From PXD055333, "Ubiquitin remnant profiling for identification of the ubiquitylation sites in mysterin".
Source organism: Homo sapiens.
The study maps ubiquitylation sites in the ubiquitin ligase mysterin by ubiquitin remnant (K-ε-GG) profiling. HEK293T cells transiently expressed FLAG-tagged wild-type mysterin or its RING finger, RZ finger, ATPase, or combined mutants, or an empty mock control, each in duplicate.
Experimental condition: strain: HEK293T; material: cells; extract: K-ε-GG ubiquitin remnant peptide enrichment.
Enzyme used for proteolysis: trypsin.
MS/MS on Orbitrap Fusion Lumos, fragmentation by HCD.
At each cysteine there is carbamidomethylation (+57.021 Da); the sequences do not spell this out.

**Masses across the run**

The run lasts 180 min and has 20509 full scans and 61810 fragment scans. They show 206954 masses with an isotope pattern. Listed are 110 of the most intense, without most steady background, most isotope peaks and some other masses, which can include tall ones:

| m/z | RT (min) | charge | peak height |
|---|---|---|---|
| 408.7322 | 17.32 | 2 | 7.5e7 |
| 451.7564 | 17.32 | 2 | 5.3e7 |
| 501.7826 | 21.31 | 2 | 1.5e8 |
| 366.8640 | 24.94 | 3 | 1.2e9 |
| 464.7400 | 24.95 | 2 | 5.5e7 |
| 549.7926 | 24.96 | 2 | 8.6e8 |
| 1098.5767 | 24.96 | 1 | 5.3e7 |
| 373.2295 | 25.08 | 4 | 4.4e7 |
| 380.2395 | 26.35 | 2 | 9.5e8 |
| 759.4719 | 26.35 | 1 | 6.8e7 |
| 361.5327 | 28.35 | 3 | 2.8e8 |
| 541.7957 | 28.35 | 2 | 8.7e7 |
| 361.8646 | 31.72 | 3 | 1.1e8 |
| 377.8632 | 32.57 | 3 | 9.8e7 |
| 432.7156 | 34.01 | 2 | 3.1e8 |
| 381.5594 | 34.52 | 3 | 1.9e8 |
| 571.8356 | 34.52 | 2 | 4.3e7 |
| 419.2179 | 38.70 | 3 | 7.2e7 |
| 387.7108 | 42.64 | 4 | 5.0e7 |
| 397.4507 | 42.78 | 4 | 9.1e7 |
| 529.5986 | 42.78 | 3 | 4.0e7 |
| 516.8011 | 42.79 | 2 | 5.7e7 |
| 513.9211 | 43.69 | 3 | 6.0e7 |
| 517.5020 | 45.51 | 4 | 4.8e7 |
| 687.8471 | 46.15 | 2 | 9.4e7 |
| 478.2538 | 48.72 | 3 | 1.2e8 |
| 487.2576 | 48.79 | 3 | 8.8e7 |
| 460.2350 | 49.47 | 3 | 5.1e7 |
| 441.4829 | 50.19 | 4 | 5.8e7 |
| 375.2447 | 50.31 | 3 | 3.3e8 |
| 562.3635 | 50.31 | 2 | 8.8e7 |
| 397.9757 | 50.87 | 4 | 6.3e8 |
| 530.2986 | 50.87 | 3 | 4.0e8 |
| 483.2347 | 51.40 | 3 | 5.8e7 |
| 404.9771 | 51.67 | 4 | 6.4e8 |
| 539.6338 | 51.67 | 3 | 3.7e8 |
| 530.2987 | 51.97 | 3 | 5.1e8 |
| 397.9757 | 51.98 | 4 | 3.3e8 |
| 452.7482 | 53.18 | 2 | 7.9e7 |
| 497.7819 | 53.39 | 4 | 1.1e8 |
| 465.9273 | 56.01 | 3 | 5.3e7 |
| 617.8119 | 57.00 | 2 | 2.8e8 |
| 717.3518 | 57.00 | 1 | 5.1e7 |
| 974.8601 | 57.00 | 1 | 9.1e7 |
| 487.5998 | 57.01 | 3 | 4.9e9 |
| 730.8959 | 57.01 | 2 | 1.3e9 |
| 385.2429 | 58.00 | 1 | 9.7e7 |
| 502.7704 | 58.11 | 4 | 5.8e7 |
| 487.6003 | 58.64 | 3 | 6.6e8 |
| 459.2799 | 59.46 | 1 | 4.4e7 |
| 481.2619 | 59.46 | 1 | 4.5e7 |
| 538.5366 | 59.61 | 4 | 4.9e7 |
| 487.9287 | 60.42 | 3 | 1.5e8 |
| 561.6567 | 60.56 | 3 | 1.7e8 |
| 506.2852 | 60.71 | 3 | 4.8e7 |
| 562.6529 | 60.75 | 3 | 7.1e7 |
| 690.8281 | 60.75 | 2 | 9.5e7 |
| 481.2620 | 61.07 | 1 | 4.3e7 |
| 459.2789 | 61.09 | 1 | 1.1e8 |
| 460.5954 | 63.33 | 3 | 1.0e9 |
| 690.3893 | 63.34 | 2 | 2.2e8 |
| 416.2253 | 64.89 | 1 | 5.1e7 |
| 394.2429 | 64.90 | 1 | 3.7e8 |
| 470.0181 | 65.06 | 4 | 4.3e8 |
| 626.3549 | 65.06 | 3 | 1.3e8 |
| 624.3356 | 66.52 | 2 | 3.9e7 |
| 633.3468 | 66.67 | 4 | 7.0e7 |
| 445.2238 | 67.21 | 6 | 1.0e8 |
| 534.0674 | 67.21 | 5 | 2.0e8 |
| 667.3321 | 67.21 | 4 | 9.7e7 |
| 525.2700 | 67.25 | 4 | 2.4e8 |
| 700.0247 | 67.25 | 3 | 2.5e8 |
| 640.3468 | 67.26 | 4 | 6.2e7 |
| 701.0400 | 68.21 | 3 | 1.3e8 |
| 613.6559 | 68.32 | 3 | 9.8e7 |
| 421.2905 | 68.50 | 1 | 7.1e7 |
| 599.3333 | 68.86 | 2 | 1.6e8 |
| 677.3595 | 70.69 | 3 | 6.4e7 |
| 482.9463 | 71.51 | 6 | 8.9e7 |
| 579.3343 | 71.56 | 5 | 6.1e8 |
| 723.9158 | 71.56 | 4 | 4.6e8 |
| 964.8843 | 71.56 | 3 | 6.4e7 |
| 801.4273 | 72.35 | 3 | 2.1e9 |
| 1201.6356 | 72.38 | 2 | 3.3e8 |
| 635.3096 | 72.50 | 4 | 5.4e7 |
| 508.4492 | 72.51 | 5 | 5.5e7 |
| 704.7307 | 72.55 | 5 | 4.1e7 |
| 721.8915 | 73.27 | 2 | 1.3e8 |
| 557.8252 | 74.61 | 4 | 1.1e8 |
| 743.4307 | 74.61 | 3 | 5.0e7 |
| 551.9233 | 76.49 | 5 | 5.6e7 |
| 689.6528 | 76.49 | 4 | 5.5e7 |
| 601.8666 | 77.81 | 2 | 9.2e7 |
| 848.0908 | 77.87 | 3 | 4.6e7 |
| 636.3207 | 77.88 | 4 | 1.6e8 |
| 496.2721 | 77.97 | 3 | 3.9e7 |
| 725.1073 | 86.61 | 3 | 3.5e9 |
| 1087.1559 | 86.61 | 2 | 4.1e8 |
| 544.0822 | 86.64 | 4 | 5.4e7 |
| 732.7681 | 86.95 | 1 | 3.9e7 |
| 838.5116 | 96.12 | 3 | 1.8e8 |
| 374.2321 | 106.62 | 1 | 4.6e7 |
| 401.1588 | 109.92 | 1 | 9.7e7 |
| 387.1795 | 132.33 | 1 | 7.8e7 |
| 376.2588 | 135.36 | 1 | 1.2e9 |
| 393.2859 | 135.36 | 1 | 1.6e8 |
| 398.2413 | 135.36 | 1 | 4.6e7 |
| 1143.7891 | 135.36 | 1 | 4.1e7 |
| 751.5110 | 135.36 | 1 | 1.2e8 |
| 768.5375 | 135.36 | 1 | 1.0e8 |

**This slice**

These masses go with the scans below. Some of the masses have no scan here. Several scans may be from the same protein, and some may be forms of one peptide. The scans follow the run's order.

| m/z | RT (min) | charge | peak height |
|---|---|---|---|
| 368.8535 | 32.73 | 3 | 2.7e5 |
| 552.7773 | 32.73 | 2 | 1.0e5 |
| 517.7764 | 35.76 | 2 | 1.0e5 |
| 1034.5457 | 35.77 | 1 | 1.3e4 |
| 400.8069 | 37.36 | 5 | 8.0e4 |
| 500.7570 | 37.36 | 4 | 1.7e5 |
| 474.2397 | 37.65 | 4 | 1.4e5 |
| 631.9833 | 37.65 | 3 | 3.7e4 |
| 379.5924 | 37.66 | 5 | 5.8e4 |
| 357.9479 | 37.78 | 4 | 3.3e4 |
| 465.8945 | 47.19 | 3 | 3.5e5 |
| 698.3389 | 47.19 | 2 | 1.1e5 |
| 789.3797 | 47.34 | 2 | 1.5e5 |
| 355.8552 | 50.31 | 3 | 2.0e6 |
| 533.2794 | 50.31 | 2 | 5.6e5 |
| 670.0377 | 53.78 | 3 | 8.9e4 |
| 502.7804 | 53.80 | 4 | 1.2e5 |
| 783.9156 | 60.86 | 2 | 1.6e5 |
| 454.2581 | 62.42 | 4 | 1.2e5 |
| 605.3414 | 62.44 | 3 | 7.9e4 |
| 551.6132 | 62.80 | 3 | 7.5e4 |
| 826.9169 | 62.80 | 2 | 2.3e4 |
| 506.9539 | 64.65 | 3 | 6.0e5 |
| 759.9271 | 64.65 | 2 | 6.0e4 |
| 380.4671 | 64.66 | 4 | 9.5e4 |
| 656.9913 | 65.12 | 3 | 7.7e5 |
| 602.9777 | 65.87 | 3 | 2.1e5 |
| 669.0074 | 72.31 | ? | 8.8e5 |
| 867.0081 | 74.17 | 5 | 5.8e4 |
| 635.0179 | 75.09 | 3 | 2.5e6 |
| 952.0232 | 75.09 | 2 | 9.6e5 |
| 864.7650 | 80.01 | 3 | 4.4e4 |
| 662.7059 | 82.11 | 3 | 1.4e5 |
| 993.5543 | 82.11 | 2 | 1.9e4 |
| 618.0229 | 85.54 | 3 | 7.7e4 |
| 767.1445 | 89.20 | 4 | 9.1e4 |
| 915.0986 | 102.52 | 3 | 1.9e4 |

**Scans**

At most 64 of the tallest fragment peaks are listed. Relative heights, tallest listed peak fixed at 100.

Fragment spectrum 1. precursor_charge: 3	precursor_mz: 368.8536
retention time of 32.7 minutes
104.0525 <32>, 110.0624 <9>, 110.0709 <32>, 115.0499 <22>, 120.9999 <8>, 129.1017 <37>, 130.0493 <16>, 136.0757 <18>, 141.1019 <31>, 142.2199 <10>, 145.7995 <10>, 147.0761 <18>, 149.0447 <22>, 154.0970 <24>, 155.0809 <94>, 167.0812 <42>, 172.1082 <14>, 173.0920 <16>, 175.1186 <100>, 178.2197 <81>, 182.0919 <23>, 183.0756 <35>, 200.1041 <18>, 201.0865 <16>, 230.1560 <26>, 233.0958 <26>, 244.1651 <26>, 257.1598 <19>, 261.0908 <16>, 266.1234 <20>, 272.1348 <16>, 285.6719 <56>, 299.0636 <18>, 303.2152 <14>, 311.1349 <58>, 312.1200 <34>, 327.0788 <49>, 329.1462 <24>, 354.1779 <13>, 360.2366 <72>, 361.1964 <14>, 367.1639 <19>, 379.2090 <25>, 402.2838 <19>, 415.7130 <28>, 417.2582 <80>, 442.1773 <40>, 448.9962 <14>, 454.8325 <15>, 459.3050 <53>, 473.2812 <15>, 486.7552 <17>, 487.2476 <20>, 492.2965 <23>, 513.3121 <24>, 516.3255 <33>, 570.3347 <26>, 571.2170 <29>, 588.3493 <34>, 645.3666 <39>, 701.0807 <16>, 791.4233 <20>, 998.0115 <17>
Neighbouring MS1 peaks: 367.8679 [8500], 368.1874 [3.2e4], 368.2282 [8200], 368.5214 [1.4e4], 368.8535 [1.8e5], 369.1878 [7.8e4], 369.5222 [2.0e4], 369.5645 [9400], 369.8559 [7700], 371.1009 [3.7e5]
Ions assigned: 175.1186 [y1 +R] | 417.2582 [y2 +K[+114.0429]] | 516.3255 [y3 +V] | 645.3666 [y4 +E] | 200.1041 [b2 +QA] | 329.1462 [b3 +E] | 182.0919 [b2-18] | 183.0756 [b2-17] | 311.1349 [b3-18] | 312.1200 [b3-17] | 442.1773 [b4-18] | 571.2170 [b5-18] | 172.1082 [a2] | 104.0525 [immonium M]
ID: QAEMEVK[+114.0429]R
Estimated probability: 99%
Runners-up: none close
Protein: UBX domain-containing protein 4 (UBXN4, Q92575)

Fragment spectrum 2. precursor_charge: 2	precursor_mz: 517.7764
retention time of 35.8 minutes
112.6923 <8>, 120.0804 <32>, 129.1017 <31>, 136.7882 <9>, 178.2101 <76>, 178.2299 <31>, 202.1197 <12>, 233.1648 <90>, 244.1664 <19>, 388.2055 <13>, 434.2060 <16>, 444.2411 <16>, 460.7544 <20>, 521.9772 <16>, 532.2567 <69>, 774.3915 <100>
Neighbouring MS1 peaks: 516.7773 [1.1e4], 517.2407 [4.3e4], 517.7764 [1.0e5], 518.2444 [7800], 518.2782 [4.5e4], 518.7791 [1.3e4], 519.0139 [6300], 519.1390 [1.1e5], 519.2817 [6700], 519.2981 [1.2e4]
Ions assigned: 244.1664 [y2 +PK] | 532.2567 [y5 +GAC] | 774.3915 [y6 +K[+114.0429]] | 444.2411 [y7(2+) +I] | 129.1017 [y1-18] | 233.1648 [a2] | 120.0804 [immonium F]
ID: FIK[+114.0429]GACPK
Estimated probability: 99%
Runners-up: none close
Protein: DNA mismatch repair protein Msh6 (MSH6, P52701)

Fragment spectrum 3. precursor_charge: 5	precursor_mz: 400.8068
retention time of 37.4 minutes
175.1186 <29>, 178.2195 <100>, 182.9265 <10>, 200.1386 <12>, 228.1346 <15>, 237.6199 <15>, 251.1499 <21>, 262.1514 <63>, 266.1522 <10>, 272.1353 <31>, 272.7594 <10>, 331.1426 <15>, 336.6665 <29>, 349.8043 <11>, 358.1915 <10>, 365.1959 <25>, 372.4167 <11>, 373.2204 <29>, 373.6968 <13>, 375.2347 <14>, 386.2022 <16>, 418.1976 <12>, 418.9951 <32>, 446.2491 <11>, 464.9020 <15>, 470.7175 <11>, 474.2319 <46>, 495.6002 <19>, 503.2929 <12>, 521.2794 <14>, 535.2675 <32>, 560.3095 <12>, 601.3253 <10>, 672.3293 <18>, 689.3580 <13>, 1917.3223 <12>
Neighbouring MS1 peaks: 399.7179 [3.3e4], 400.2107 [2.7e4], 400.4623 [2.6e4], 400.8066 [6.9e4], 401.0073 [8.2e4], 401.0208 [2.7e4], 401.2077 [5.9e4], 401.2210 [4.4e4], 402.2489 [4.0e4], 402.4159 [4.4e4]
Ions assigned: 175.1186 [y1 +R] | 262.1514 [y2 +S] | 474.2319 [y4 +PD] | 237.6199 [y4(2+)] | 470.7175 [y8(2+)] | 464.9020 [y11(3+) +PLK[+114.0429]] | 251.1499 [b2 +IH] | 365.1959 [b3 +N] | 521.2794 [b5 +VG] | 418.1976 [y7-18(2+)] | 446.2491 [b4-18]
ID: IHNVGSPLK[+114.0429]SQNHPDSR
Estimated probability: 99%
Runners-up: none close
Protein: DNA mismatch repair protein Msh6 (MSH6, P52701)

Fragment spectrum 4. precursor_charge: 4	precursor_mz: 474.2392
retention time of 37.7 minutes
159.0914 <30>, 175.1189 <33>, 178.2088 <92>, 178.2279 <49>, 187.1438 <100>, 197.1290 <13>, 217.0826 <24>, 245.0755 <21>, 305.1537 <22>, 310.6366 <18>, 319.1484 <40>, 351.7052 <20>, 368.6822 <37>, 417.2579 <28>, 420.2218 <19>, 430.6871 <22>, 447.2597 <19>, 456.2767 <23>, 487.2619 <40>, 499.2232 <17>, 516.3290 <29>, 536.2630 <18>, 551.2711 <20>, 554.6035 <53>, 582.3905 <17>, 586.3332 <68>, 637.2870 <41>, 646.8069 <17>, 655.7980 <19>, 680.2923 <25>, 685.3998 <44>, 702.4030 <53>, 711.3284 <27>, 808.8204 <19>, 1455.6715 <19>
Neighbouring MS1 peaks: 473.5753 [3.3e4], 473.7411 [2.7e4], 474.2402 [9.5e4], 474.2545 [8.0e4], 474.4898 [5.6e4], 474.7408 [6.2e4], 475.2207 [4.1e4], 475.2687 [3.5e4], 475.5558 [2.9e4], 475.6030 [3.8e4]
Ions assigned: 175.1189 [y1 +R] | 420.2218 [y4 +ASS] | 551.2711 [y5 +M] | 430.6871 [y8(2+) +GDH] | 499.2232 [y9(2+) +H] | 655.7980 [y11(2+) +K[+114.0429]A] | 456.2767 [b4] | 646.8069 [y11-18(2+)] | 711.3284 [y12-17(2+)] | 197.1290 [b2-18] | 187.1438 [a2]
ID: TLQIQK[+114.0429]AHGDHMASSR
Estimated probability: 90%
Runners-up: none close
Protein: Probable ATP-dependent RNA helicase DDX20 (DDX20, Q9UHI6)

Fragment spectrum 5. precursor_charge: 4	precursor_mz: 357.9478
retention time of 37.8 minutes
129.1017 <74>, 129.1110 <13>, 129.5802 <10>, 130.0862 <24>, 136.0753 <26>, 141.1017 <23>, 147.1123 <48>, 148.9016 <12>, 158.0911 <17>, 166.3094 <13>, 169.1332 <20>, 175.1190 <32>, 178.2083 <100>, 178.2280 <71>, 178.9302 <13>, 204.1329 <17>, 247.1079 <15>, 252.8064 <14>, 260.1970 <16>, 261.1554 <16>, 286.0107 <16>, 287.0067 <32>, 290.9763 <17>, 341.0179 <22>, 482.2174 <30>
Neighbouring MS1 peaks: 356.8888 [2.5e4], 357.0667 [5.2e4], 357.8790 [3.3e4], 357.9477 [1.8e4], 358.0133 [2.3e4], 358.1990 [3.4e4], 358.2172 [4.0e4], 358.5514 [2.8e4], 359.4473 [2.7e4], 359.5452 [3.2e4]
Ions assigned: no assignments
ID: no peptide assigned

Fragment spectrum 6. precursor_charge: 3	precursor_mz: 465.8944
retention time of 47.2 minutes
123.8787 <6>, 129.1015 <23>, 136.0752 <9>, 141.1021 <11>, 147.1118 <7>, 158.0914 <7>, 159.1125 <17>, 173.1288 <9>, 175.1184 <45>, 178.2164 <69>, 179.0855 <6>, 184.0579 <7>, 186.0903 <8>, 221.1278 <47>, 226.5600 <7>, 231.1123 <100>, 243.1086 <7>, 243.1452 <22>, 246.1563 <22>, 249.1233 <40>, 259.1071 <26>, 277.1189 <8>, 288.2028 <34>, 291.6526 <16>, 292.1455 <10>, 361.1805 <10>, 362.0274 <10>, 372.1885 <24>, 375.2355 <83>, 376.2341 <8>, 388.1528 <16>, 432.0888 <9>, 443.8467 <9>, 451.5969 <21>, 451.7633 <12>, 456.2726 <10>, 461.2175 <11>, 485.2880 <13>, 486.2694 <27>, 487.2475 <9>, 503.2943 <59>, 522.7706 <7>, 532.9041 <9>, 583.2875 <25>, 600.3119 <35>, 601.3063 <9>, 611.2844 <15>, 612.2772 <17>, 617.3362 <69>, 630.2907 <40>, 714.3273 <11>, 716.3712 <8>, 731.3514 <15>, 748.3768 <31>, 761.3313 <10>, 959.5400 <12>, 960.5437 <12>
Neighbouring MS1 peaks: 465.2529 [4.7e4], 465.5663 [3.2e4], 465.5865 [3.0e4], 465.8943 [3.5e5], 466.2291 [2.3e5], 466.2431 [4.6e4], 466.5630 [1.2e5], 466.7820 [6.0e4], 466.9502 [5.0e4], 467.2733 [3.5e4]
Ions assigned: 175.1184 [y1 +R] | 288.2028 [y2 +L] | 375.2355 [y3 +S] | 503.2943 [y4 +Q] | 617.3362 [y5 +N] | 748.3768 [y6 +M] | 277.1189 [b2 +EF] | 611.2844 [b9(2+)] | 158.0914 [y1-17] | 485.2880 [y4-18] | 486.2694 [y4-17] | 243.1452 [y4-18(2+)] | 600.3119 [y5-17] | 731.3514 [y6-17] | 487.2475 [y7-17(2+)] | 259.1071 [b2-18] | 388.1528 [b3-18] | 630.2907 [b4-18] | 761.3313 [b5-18] | 249.1233 [a2] | 243.1086 [NQ internal] | 372.1885 [EK[+114.0429] internal]
ID: EFEK[+114.0429]MNQSLR
Estimated probability: 99%
Runners-up: none close
Protein: DNA mismatch repair protein Msh6 (MSH6, P52701)

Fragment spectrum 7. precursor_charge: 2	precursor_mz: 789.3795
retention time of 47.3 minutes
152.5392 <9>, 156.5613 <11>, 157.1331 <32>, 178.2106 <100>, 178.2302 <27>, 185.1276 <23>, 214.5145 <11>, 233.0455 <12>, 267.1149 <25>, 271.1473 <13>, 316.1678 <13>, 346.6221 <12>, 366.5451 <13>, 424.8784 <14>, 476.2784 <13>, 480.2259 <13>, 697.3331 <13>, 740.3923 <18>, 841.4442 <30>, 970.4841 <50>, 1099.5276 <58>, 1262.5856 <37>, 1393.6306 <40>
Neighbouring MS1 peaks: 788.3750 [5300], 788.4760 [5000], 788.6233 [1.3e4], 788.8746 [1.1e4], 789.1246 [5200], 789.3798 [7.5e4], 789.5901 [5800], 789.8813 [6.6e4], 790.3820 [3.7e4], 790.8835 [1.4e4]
Ions assigned: 476.2784 [y3 +SK[+114.0429]K] | 740.3923 [y5 +TY] | 841.4442 [y6 +T] | 970.4841 [y7 +E] | 1099.5276 [y8 +E] | 1262.5856 [y9 +Y] | 1393.6306 [y10 +M] | 185.1276 [b2 +AI] | 316.1678 [b3 +M] | 157.1331 [a2]
ID: AIMYEETTYSK[+114.0429]K
Estimated probability: 85%
Runners-up: AIMYEETTYSKK[+114.0429] - 15%
The peaks do not settle the modification site.
Protein: DNA mismatch repair protein Msh6 (MSH6, P52701)

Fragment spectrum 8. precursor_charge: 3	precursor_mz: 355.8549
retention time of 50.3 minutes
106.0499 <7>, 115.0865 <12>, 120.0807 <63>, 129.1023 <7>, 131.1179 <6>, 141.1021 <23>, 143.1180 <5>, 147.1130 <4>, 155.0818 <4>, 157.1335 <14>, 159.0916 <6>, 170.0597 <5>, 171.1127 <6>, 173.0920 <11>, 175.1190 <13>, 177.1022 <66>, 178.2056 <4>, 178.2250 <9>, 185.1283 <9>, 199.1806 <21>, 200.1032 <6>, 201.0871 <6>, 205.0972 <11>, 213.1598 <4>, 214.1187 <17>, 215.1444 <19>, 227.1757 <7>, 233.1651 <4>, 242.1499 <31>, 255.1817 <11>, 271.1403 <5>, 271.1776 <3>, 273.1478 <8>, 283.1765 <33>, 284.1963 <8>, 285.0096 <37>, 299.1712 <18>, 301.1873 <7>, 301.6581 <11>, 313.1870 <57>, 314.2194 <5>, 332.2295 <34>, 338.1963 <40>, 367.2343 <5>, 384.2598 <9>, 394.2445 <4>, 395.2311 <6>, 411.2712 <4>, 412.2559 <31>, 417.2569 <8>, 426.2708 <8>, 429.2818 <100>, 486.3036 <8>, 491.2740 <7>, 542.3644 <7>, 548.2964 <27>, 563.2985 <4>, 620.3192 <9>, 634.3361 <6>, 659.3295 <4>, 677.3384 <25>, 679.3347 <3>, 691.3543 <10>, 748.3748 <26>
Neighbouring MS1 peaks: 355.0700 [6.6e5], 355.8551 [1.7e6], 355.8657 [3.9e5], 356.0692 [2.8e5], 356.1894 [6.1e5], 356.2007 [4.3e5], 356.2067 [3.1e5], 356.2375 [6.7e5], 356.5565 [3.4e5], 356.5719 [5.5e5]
Ions assigned: 175.1190 [y1 +R] | 417.2569 [y2 +K[+114.0429]] | 548.2964 [y3 +M] | 677.3384 [y4 +E] | 748.3748 [y5 +A] | 205.0972 [b2 +GF] | 659.3295 [y4-18] | 177.1022 [a2] | 120.0807 [immonium F]
ID: GFLAEMK[+114.0429]R
Estimated probability: 99%
Runners-up: none close
Protein: Retrotransposon Gag-like protein 8A (RTL8A, Q9BWD3) (or a close relative)

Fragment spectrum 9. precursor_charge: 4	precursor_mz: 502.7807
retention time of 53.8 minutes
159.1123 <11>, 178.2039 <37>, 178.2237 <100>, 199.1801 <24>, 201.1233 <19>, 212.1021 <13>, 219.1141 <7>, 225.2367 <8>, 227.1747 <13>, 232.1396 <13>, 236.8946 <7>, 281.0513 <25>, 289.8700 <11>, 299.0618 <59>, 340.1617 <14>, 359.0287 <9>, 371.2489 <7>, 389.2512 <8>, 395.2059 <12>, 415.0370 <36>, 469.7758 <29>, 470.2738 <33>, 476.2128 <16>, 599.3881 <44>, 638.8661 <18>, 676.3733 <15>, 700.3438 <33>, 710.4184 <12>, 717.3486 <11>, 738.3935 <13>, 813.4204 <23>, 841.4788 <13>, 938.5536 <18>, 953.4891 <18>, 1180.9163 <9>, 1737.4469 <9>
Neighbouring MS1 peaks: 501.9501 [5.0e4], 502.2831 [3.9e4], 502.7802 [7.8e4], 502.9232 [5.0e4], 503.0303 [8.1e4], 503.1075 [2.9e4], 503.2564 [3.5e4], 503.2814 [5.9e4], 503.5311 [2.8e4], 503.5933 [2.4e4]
Ions assigned: 389.2512 [y2 +K[+114.0429]K] | 599.3881 [y4 +PL] | 841.4788 [y6 +NQ] | 938.5536 [y7 +P] | 469.7758 [y7(2+)] | 700.3438 [b7] | 813.4204 [b8 +I] | 710.4184 [y5-17] | 953.4891 [b10-18] | 340.1617 [PNQ internal] | 470.2738 [y7(2+) iso1]
ID: AAVHTYGIASVPNQPLK[+114.0429]K
Estimated probability: 90%
Runners-up: none close
Protein: Probable ATP-dependent RNA helicase DDX20 (DDX20, Q9UHI6)

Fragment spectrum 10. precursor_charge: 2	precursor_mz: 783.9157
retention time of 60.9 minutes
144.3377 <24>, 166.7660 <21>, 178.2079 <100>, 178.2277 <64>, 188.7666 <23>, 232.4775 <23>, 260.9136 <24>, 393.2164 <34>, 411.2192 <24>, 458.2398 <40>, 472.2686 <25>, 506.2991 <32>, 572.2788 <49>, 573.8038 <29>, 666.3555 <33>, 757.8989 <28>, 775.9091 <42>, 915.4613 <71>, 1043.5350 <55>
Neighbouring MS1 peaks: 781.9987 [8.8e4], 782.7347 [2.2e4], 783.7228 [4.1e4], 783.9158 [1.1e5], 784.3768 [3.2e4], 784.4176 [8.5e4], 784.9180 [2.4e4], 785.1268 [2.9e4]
Ions assigned: 458.2398 [y4] | 572.2788 [y5 +N] | 915.4613 [y7 +TK[+114.0429]] | 1043.5350 [y8 +Q] | 411.2192 [b4] | 393.2164 [b4-18] | 506.2991 [b5-18]
ID: [-17.0265]-QVISLQTK[+114.0429]NPEGR
Estimated probability: 90%
Runners-up: none close
Protein: DNA mismatch repair protein Msh6 (MSH6, P52701)

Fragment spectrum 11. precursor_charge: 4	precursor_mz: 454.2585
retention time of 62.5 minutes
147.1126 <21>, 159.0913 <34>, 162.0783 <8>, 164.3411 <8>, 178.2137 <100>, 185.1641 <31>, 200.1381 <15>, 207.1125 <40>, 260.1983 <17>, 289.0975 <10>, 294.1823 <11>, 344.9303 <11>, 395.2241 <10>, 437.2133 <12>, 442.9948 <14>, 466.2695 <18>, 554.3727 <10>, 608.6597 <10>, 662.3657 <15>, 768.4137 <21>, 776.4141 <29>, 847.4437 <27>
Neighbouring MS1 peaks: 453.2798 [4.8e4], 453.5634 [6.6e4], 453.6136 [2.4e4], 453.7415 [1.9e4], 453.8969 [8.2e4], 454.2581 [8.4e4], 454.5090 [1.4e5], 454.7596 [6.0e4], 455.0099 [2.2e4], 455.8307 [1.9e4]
Ions assigned: 147.1126 [y1 +K] | 260.1983 [y2 +L] | 662.3657 [y4 +CK[+114.0429]] | 776.4141 [y5 +N] | 847.4437 [y6 +A] | 554.3727 [b4] | 185.1641 [a2] | 159.0913 [immonium W]
ID: LVK[+114.0429]VWNLANCK[+114.0429]LK
Estimated probability: 85%
Runners-up: another sequence or form - 15%
Protein: Small ribosomal subunit protein RACK1 (RACK1, P63244)

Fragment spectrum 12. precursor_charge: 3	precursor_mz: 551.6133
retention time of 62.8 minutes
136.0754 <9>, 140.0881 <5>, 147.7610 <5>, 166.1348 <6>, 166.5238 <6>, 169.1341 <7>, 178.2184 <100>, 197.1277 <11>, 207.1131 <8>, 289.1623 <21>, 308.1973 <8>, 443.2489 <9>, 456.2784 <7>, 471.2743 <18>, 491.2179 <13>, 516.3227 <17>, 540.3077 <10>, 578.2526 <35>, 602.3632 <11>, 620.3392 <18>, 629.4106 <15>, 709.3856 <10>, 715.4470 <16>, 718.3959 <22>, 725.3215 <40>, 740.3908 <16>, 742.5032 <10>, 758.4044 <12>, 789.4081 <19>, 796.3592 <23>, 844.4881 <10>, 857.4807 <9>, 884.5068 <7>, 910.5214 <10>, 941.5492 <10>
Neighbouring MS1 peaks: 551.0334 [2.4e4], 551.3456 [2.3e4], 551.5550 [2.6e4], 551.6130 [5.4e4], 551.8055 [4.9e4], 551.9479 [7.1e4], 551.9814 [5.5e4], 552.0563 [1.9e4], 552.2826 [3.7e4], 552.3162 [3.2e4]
Ions assigned: 289.1623 [y2 +NR] | 491.2179 [y4 +SD] | 578.2526 [y5 +S] | 725.3215 [y6 +F] | 796.3592 [y7 +A] | 758.4044 [b6] | 857.4807 [b7 +V] | 740.3908 [b6-18]
ID: TK[+114.0429]DVLSVAFSSDNR
Estimated probability: 90%
Runners-up: none close
Protein: Small ribosomal subunit protein RACK1 (RACK1, P63244)

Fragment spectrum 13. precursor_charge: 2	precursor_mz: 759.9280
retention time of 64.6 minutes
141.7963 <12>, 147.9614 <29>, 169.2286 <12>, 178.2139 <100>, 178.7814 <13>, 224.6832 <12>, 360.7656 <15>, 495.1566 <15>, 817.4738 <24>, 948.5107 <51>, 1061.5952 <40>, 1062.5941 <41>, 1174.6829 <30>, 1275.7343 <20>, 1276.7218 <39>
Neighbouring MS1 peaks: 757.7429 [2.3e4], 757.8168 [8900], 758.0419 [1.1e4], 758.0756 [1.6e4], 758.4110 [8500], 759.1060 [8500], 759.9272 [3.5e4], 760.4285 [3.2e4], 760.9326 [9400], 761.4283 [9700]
Ions assigned: 817.4738 [y5] | 948.5107 [y6 +M] | 1061.5952 [y7 +I] | 1174.6829 [y8 +I] | 1275.7343 [y9 +T] | 1062.5941 [y7 iso1]
ID: DKTIIMWK[+114.0429]LTR
Estimated probability: 99%
Runners-up: none close
Protein: Small ribosomal subunit protein RACK1 (RACK1, P63244)

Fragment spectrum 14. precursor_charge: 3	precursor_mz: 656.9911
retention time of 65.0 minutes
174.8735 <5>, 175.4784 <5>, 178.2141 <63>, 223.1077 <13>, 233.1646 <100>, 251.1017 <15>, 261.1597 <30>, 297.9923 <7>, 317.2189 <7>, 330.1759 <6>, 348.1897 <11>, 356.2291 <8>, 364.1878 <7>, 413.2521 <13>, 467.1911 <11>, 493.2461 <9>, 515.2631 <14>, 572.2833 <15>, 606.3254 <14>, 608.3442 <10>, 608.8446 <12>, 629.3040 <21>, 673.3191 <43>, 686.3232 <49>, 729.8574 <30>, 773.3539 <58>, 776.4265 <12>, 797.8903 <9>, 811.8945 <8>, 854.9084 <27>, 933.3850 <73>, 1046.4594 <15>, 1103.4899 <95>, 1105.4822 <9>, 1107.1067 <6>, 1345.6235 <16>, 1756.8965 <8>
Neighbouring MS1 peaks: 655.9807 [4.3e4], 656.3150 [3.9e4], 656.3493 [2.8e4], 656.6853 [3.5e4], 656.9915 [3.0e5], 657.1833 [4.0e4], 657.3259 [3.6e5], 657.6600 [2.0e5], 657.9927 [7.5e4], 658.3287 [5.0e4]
Ions assigned: 515.2631 [y5] | 572.2833 [y6 +G] | 629.3040 [y7 +G] | 686.3232 [y8 +G] | 773.3539 [y9 +S] | 933.3850 [y10 +C] | 467.1911 [y10(2+)] | 1046.4594 [y11 +I] | 1103.4899 [y12 +G] | 1345.6235 [y13 +K[+114.0429]] | 673.3191 [y13(2+)] | 729.8574 [y14(2+) +L] | 854.9084 [y16(2+) +SY] | 261.1597 [b2 +FI] | 348.1897 [b3 +S] | 330.1759 [b3-18] | 493.2461 [b4-18] | 606.3254 [b5-18] | 233.1646 [a2] | 223.1077 [SY-28 internal] | 251.1017 [SY internal] | 356.2291 [LK[+114.0429] internal] | 364.1878 [ISY internal] | 413.2521 [LK[+114.0429]G internal]
ID: FISYLK[+114.0429]GICSGGGGGPER
Estimated probability: 99%
Runners-up: none close
Protein: Tumor necrosis factor receptor superfamily member 10D (TNFRSF10D, Q9UBN6)

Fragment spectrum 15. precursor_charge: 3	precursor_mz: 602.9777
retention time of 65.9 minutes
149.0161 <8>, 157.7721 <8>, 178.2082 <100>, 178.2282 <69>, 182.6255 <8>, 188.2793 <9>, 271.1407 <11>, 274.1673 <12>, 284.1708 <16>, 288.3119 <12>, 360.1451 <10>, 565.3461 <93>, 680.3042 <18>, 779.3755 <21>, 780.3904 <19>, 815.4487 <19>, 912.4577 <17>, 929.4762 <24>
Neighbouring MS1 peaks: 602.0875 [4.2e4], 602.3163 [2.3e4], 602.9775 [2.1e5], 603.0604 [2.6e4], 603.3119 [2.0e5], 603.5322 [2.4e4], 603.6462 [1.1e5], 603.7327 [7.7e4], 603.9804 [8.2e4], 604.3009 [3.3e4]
Ions assigned: 284.1708 [y2 +HK] | 565.3461 [y5 +PLA] | 815.4487 [y7 +SY] | 929.4762 [y8 +N] | 680.3042 [b4] | 779.3755 [b5 +V] | 912.4577 [y8-17]
ID: [-17.0265]-QYYK[+114.0429]VVNSYPLAHK
Estimated probability: 90%
Runners-up: none close
Protein: Probable ATP-dependent RNA helicase DDX20 (DDX20, Q9UHI6)

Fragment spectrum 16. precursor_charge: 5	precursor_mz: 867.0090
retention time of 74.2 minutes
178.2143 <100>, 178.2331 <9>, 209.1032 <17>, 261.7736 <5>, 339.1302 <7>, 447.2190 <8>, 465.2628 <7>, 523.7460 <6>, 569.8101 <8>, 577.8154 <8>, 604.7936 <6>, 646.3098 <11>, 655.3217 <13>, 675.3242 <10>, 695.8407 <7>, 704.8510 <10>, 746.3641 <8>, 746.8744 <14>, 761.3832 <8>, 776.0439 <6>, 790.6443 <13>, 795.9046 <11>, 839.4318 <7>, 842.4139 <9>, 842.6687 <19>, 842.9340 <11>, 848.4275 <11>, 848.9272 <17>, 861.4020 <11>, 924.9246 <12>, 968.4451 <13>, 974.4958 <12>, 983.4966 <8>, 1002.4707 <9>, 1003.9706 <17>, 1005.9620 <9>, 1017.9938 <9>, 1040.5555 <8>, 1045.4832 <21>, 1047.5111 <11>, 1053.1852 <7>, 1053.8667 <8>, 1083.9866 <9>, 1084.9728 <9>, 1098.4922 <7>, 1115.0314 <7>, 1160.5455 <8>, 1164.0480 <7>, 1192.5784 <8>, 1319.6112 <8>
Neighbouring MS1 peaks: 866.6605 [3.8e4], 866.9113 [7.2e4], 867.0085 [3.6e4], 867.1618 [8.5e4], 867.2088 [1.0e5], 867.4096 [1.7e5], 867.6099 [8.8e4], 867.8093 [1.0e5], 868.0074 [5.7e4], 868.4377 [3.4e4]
Ions assigned: 447.2190 [y4] | 675.3242 [y6 +DL] | 861.4020 [y7 +W] | 974.4958 [y8 +L] | 1192.5784 [y10 +AM[+15.9949]] | 924.9246 [y16(2+)] | 968.4451 [y17(2+) +S] | 1003.9706 [y18(2+) +A] | 1083.9866 [y19(2+) +C] | 761.3832 [b7] | 604.7936 [b11(2+)] | 655.3217 [b12(2+) +T] | 704.8510 [b13(2+) +V] | 848.4275 [b16(2+) +TVS] | 646.3098 [b12-18(2+)] | 695.8407 [b13-18(2+)] | 746.3641 [b14-18(2+)] | 746.8744 [b14-17(2+)] | 795.9046 [b15-18(2+)] | 839.4318 [b16-18(2+)] | 1017.9938 [b20-17(2+)] | 848.9272 [b16(2+) iso1]
ID: TNHIGHTGYLNTVTVSPDGSLCASGGK[+114.0429]DGQAM[+15.9949]LWDLNEGK
Estimated probability: 90%
Runners-up: none close
Protein: Small ribosomal subunit protein RACK1 (RACK1, P63244)

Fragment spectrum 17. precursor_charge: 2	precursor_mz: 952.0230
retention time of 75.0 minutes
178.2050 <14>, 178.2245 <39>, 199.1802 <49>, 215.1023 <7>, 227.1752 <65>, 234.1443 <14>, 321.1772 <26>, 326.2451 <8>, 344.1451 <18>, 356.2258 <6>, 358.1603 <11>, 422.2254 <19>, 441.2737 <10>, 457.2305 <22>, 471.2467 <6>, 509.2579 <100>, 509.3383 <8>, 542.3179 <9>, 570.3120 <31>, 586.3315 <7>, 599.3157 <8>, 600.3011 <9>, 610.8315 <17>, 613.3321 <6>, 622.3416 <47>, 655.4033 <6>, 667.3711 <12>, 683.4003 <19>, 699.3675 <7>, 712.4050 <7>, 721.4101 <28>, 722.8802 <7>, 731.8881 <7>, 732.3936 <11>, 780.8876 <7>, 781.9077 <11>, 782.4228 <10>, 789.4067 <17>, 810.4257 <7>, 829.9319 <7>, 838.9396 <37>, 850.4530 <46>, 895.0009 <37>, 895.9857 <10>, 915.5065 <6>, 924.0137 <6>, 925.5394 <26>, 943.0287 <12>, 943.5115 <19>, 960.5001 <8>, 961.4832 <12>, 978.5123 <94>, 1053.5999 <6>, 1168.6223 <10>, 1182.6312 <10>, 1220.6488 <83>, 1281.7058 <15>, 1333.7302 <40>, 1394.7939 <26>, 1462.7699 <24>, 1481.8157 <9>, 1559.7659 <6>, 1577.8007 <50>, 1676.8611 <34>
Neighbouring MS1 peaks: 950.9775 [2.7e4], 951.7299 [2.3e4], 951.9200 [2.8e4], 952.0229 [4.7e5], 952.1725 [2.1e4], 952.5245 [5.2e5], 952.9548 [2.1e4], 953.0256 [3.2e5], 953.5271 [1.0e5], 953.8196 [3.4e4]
Ions assigned: 234.1443 [y2 +SK] | 321.1772 [y3 +S] | 422.2254 [y4 +T] | 509.2579 [y5 +S] | 622.3416 [y6 +I] | 721.4101 [y7 +V] | 850.4530 [y8 +E] | 978.5123 [y9 +Q] | 1220.6488 [y10 +K[+114.0429]] | 610.8315 [y10(2+)] | 1333.7302 [y11 +L] | 667.3711 [y11(2+)] | 1462.7699 [y12 +E] | 731.8881 [y12(2+)] | 1577.8007 [y13 +D] | 789.4067 [y13(2+)] | 1676.8611 [y14 +V] | 838.9396 [y14(2+)] | 227.1752 [b2 +II] | 326.2451 [b3 +V] | 441.2737 [b4 +D] | 570.3120 [b5 +E] | 683.4003 [b6 +L] | 925.5394 [b7 +K[+114.0429]] | 1053.5999 [b8 +Q] | 1182.6312 [b9 +E] | 1281.7058 [b10 +V] | 1394.7939 [b11 +I] | 1481.8157 [b12 +S] | 960.5001 [y9-18] | 961.4832 [y9-17] | 722.8802 [y12-18(2+)] | 780.8876 [y13-17(2+)] | 829.9319 [y14-18(2+)] | 199.1802 [a2] | 542.3179 [a5] | 655.4033 [a6] | 943.0287 [precursor-18(2+)] | 943.5115 [precursor-17(2+)] | 215.1023 [VD internal] | 344.1451 [VDE internal] | 358.1603 [DEL internal] | 457.2305 [IVDE internal] | 599.3157 [K[+114.0429]QEV internal] | 600.3011 [DELK[+114.0429] internal] | 613.3321 [ELK[+114.0429]Q internal] | 732.3936 [y12(2+) iso1]
ID: IIVDELK[+114.0429]QEVISTSSK
Estimated probability: 99%
Runners-up: none close
Protein: Small ribosomal subunit protein RACK1 (RACK1, P63244)

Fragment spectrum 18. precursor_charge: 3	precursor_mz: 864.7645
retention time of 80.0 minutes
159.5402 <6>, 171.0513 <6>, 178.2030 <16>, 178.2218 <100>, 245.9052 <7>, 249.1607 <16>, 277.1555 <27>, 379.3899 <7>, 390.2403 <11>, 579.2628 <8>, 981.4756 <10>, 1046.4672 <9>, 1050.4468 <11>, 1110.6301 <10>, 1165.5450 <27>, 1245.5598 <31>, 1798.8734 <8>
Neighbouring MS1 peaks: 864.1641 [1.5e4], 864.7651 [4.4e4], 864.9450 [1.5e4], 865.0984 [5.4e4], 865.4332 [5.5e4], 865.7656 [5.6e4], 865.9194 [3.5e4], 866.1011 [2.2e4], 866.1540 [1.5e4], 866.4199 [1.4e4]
Ions assigned: 1245.5598 [y11] | 277.1555 [b2 +YL] | 390.2403 [b3 +I] | 249.1607 [a2]
ID: YLILLQEMK[+114.0429]TPVCSEDQGPTR
Estimated probability: 60%
Runners-up: another sequence or form - 40%
Protein: TBC1 domain family member 2B (TBC1D2B, Q9UPU7), if the peptide is right

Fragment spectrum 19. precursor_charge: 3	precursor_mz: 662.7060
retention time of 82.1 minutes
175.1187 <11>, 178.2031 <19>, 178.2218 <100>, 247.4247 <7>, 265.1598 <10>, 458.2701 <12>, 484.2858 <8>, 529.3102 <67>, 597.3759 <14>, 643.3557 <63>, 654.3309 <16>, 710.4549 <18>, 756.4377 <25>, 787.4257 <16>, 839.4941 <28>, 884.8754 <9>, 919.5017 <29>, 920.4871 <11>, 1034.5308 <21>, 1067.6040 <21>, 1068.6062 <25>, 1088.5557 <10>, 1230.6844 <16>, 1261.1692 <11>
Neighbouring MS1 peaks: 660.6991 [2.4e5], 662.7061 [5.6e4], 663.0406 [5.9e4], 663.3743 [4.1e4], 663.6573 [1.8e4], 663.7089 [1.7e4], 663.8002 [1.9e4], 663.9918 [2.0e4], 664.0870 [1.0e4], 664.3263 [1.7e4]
Ions assigned: 175.1187 [y1 +R] | 529.3102 [y5] | 265.1598 [y5(2+)] | 643.3557 [y6 +N] | 756.4377 [y7 +L] | 919.5017 [y8 +Y] | 1034.5308 [y9 +D] | 484.2858 [b3 +IK[+114.0429]Q] | 597.3759 [b4 +L] | 710.4549 [b5 +I] | 839.4941 [b6 +E] | 1067.6040 [b8 +LD] | 1230.6844 [b9 +Y] | 1068.6062 [b8 iso1]
ID: IK[+114.0429]QLIELDYLNPGSIR
Estimated probability: 99%
Runners-up: none close
Protein: Probable ATP-dependent RNA helicase DDX20 (DDX20, Q9UHI6)

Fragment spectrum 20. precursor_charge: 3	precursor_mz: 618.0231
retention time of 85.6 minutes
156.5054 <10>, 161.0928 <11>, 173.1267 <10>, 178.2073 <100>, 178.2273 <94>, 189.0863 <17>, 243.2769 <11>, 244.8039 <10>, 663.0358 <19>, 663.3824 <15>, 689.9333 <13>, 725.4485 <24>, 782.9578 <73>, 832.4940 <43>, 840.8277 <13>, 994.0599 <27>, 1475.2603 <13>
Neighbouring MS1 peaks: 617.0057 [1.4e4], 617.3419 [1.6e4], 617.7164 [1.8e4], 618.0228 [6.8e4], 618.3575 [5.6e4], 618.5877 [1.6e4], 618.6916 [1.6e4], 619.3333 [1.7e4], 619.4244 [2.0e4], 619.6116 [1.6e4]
Ions assigned: 689.9333 [y11(2+)] | 725.4485 [y12(2+) +A] | 782.9578 [y13(2+) +D] | 832.4940 [y14(2+) +V] | 189.0863 [b2 +ST] | 161.0928 [a2]
ID: STVDAEAVHKLLTLIK[+114.0429]
Estimated probability: 65%
Runners-up: STVDAEAVHK[+114.0429]LLTLIK - 25%
The peaks do not settle the modification site.
Protein: DNA mismatch repair protein Msh6 (MSH6, P52701)

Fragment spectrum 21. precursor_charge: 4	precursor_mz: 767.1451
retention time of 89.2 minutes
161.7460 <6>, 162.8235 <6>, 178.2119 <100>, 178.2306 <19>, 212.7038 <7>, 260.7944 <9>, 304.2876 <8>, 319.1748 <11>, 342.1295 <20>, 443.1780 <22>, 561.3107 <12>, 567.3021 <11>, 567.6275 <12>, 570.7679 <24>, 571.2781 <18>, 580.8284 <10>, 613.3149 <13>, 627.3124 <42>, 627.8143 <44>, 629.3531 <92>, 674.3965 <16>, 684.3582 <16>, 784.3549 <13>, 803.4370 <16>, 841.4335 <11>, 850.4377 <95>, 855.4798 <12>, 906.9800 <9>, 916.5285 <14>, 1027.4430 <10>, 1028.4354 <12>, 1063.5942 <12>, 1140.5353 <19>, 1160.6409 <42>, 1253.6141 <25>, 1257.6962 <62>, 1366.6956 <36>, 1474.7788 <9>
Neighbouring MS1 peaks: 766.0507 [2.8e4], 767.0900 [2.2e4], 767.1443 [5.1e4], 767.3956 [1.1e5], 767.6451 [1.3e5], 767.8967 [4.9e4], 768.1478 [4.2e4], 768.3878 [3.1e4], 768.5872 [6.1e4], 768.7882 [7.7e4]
Ions assigned: 319.1748 [y3 +GSR] | 561.3107 [y4 +K[+114.0429]] | 674.3965 [y5 +L] | 803.4370 [y6 +E] | 916.5285 [y7 +L] | 1063.5942 [y8 +F] | 1160.6409 [y9 +P] | 580.8284 [y9(2+)] | 1257.6962 [y10 +P] | 629.3531 [y10(2+)] | 850.4377 [y14(2+)] | 567.3021 [y14(3+)] | 906.9800 [y15(2+) +L] | 1027.4430 [b10] | 1140.5353 [b11 +I] | 570.7679 [b11(2+)] | 1253.6141 [b12 +L] | 627.3124 [b12(2+)] | 1366.6956 [b13 +L] | 841.4335 [y14-18(2+)] | 342.1295 [PED internal] | 443.1780 [PEDT internal] | 627.8143 [b12(2+) iso1]
ID: GGDGPMCRPVILLPEDTPPFLELK[+114.0429]GSR
Estimated probability: 90%
Runners-up: none close
Protein: DNA mismatch repair protein Msh6 (MSH6, P52701)

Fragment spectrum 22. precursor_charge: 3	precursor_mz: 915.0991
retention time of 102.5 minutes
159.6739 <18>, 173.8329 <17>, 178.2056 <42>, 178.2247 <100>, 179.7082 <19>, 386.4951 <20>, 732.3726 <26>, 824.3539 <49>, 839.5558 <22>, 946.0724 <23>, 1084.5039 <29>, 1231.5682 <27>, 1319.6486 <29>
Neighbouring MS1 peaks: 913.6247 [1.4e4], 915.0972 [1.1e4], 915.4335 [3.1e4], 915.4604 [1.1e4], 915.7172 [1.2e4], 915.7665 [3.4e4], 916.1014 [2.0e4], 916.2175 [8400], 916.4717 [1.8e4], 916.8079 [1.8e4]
Ions assigned: 824.3539 [y7] | 1084.5039 [y9 +FI] | 1231.5682 [y10 +F]
ID: AYGVCFVDTSLGK[+114.0429]FFIGQFSDDR
Estimated probability: 60%
Runners-up: another sequence or form - 40%
Protein: DNA mismatch repair protein Msh6 (MSH6, P52701), if the peptide is right

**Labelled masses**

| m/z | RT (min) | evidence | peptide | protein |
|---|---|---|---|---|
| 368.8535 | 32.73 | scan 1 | QAEMEVK[+114.0429]R | UBXN4 |
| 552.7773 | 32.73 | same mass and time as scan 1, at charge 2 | QAEMEVK[+114.0429]R | UBXN4 |
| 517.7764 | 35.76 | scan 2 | FIK[+114.0429]GACPK | MSH6 |
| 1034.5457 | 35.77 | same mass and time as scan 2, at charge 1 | FIK[+114.0429]GACPK | MSH6 |
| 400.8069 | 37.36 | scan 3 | IHNVGSPLK[+114.0429]SQNHPDSR | MSH6 |
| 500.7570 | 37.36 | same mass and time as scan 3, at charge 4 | IHNVGSPLK[+114.0429]SQNHPDSR | MSH6 |
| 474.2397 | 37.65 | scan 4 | TLQIQK[+114.0429]AHGDHMASSR | DDX20 |
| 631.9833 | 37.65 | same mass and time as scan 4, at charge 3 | TLQIQK[+114.0429]AHGDHMASSR | DDX20 |
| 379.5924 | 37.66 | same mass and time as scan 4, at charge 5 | TLQIQK[+114.0429]AHGDHMASSR | DDX20 |
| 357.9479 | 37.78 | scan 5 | not assigned | - |
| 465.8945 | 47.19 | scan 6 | EFEK[+114.0429]MNQSLR | MSH6 |
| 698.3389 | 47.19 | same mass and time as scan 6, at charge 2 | EFEK[+114.0429]MNQSLR | MSH6 |
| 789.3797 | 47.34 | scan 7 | AIMYEETTYSK[+114.0429]K (site uncertain) | MSH6 |
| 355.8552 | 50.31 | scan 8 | GFLAEMK[+114.0429]R | RTL8A (or a close relative) |
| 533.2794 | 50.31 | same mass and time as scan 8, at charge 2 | GFLAEMK[+114.0429]R | RTL8A (or a close relative) |
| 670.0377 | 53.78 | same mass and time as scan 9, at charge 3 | AAVHTYGIASVPNQPLK[+114.0429]K | DDX20 |
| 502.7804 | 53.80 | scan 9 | AAVHTYGIASVPNQPLK[+114.0429]K | DDX20 |
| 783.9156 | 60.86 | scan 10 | [-17.0265]-QVISLQTK[+114.0429]NPEGR | MSH6 |
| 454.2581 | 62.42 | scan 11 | LVK[+114.0429]VWNLANCK[+114.0429]LK | RACK1 |
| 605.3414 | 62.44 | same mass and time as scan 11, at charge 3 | LVK[+114.0429]VWNLANCK[+114.0429]LK | RACK1 |
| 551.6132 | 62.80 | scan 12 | TK[+114.0429]DVLSVAFSSDNR | RACK1 |
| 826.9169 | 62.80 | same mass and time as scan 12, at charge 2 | TK[+114.0429]DVLSVAFSSDNR | RACK1 |
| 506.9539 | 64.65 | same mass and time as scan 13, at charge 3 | DKTIIMWK[+114.0429]LTR | RACK1 |
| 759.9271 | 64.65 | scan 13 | DKTIIMWK[+114.0429]LTR | RACK1 |
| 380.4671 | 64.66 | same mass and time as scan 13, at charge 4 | DKTIIMWK[+114.0429]LTR | RACK1 |
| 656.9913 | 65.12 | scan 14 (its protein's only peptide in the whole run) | FISYLK[+114.0429]GICSGGGGGPER | TNFRSF10D (rests on one peptide) |
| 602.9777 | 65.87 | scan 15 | [-17.0265]-QYYK[+114.0429]VVNSYPLAHK | DDX20 |
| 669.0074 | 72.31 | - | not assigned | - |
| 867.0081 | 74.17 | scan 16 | TNHIGHTGYLNTVTVSPDGSLCASGGK[+114.0429]DGQAM[+15.9949]LWDLNEGK | RACK1 |
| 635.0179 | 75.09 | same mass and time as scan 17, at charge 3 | IIVDELK[+114.0429]QEVISTSSK | RACK1 |
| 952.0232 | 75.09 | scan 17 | IIVDELK[+114.0429]QEVISTSSK | RACK1 |
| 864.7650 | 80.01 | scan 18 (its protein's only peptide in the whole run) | YLILLQEMK[+114.0429]TPVCSEDQGPTR (uncertain) | TBC1D2B, if the peptide is right (rests on one peptide) |
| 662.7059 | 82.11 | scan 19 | IK[+114.0429]QLIELDYLNPGSIR | DDX20 |
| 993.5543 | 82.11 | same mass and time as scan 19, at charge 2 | IK[+114.0429]QLIELDYLNPGSIR | DDX20 |
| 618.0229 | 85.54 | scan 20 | STVDAEAVHKLLTLIK[+114.0429] (site uncertain) | MSH6 |
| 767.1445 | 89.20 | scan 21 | GGDGPMCRPVILLPEDTPPFLELK[+114.0429]GSR | MSH6 |
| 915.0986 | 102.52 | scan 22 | AYGVCFVDTSLGK[+114.0429]FFIGQFSDDR (uncertain) | MSH6, if the peptide is right |

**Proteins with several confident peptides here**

- Scans 2, 3, 6, 7, 10, 20 and 21: 7 peptides of DNA mismatch repair protein Msh6 (MSH6, P52701). These scans cover residues 825-853, 889-901, 1069-1095, 1289-1296, 1322-1331 and 1343-1358 of its 1360 residues. Scan 22 may belong here too.
- Scans 4, 9, 15 and 19: 4 peptides of Probable ATP-dependent RNA helicase DDX20 (DDX20, Q9UHI6). These scans cover residues 191-206, 278-291, 457-474 and 482-497 of its 824 residues.
- Scans 11, 12, 13, 16 and 17: 5 peptides of Small ribosomal subunit protein RACK1 (RACK1, P63244). These scans cover residues 37-47, 105-118, 173-225 and 265-280 of its 317 residues.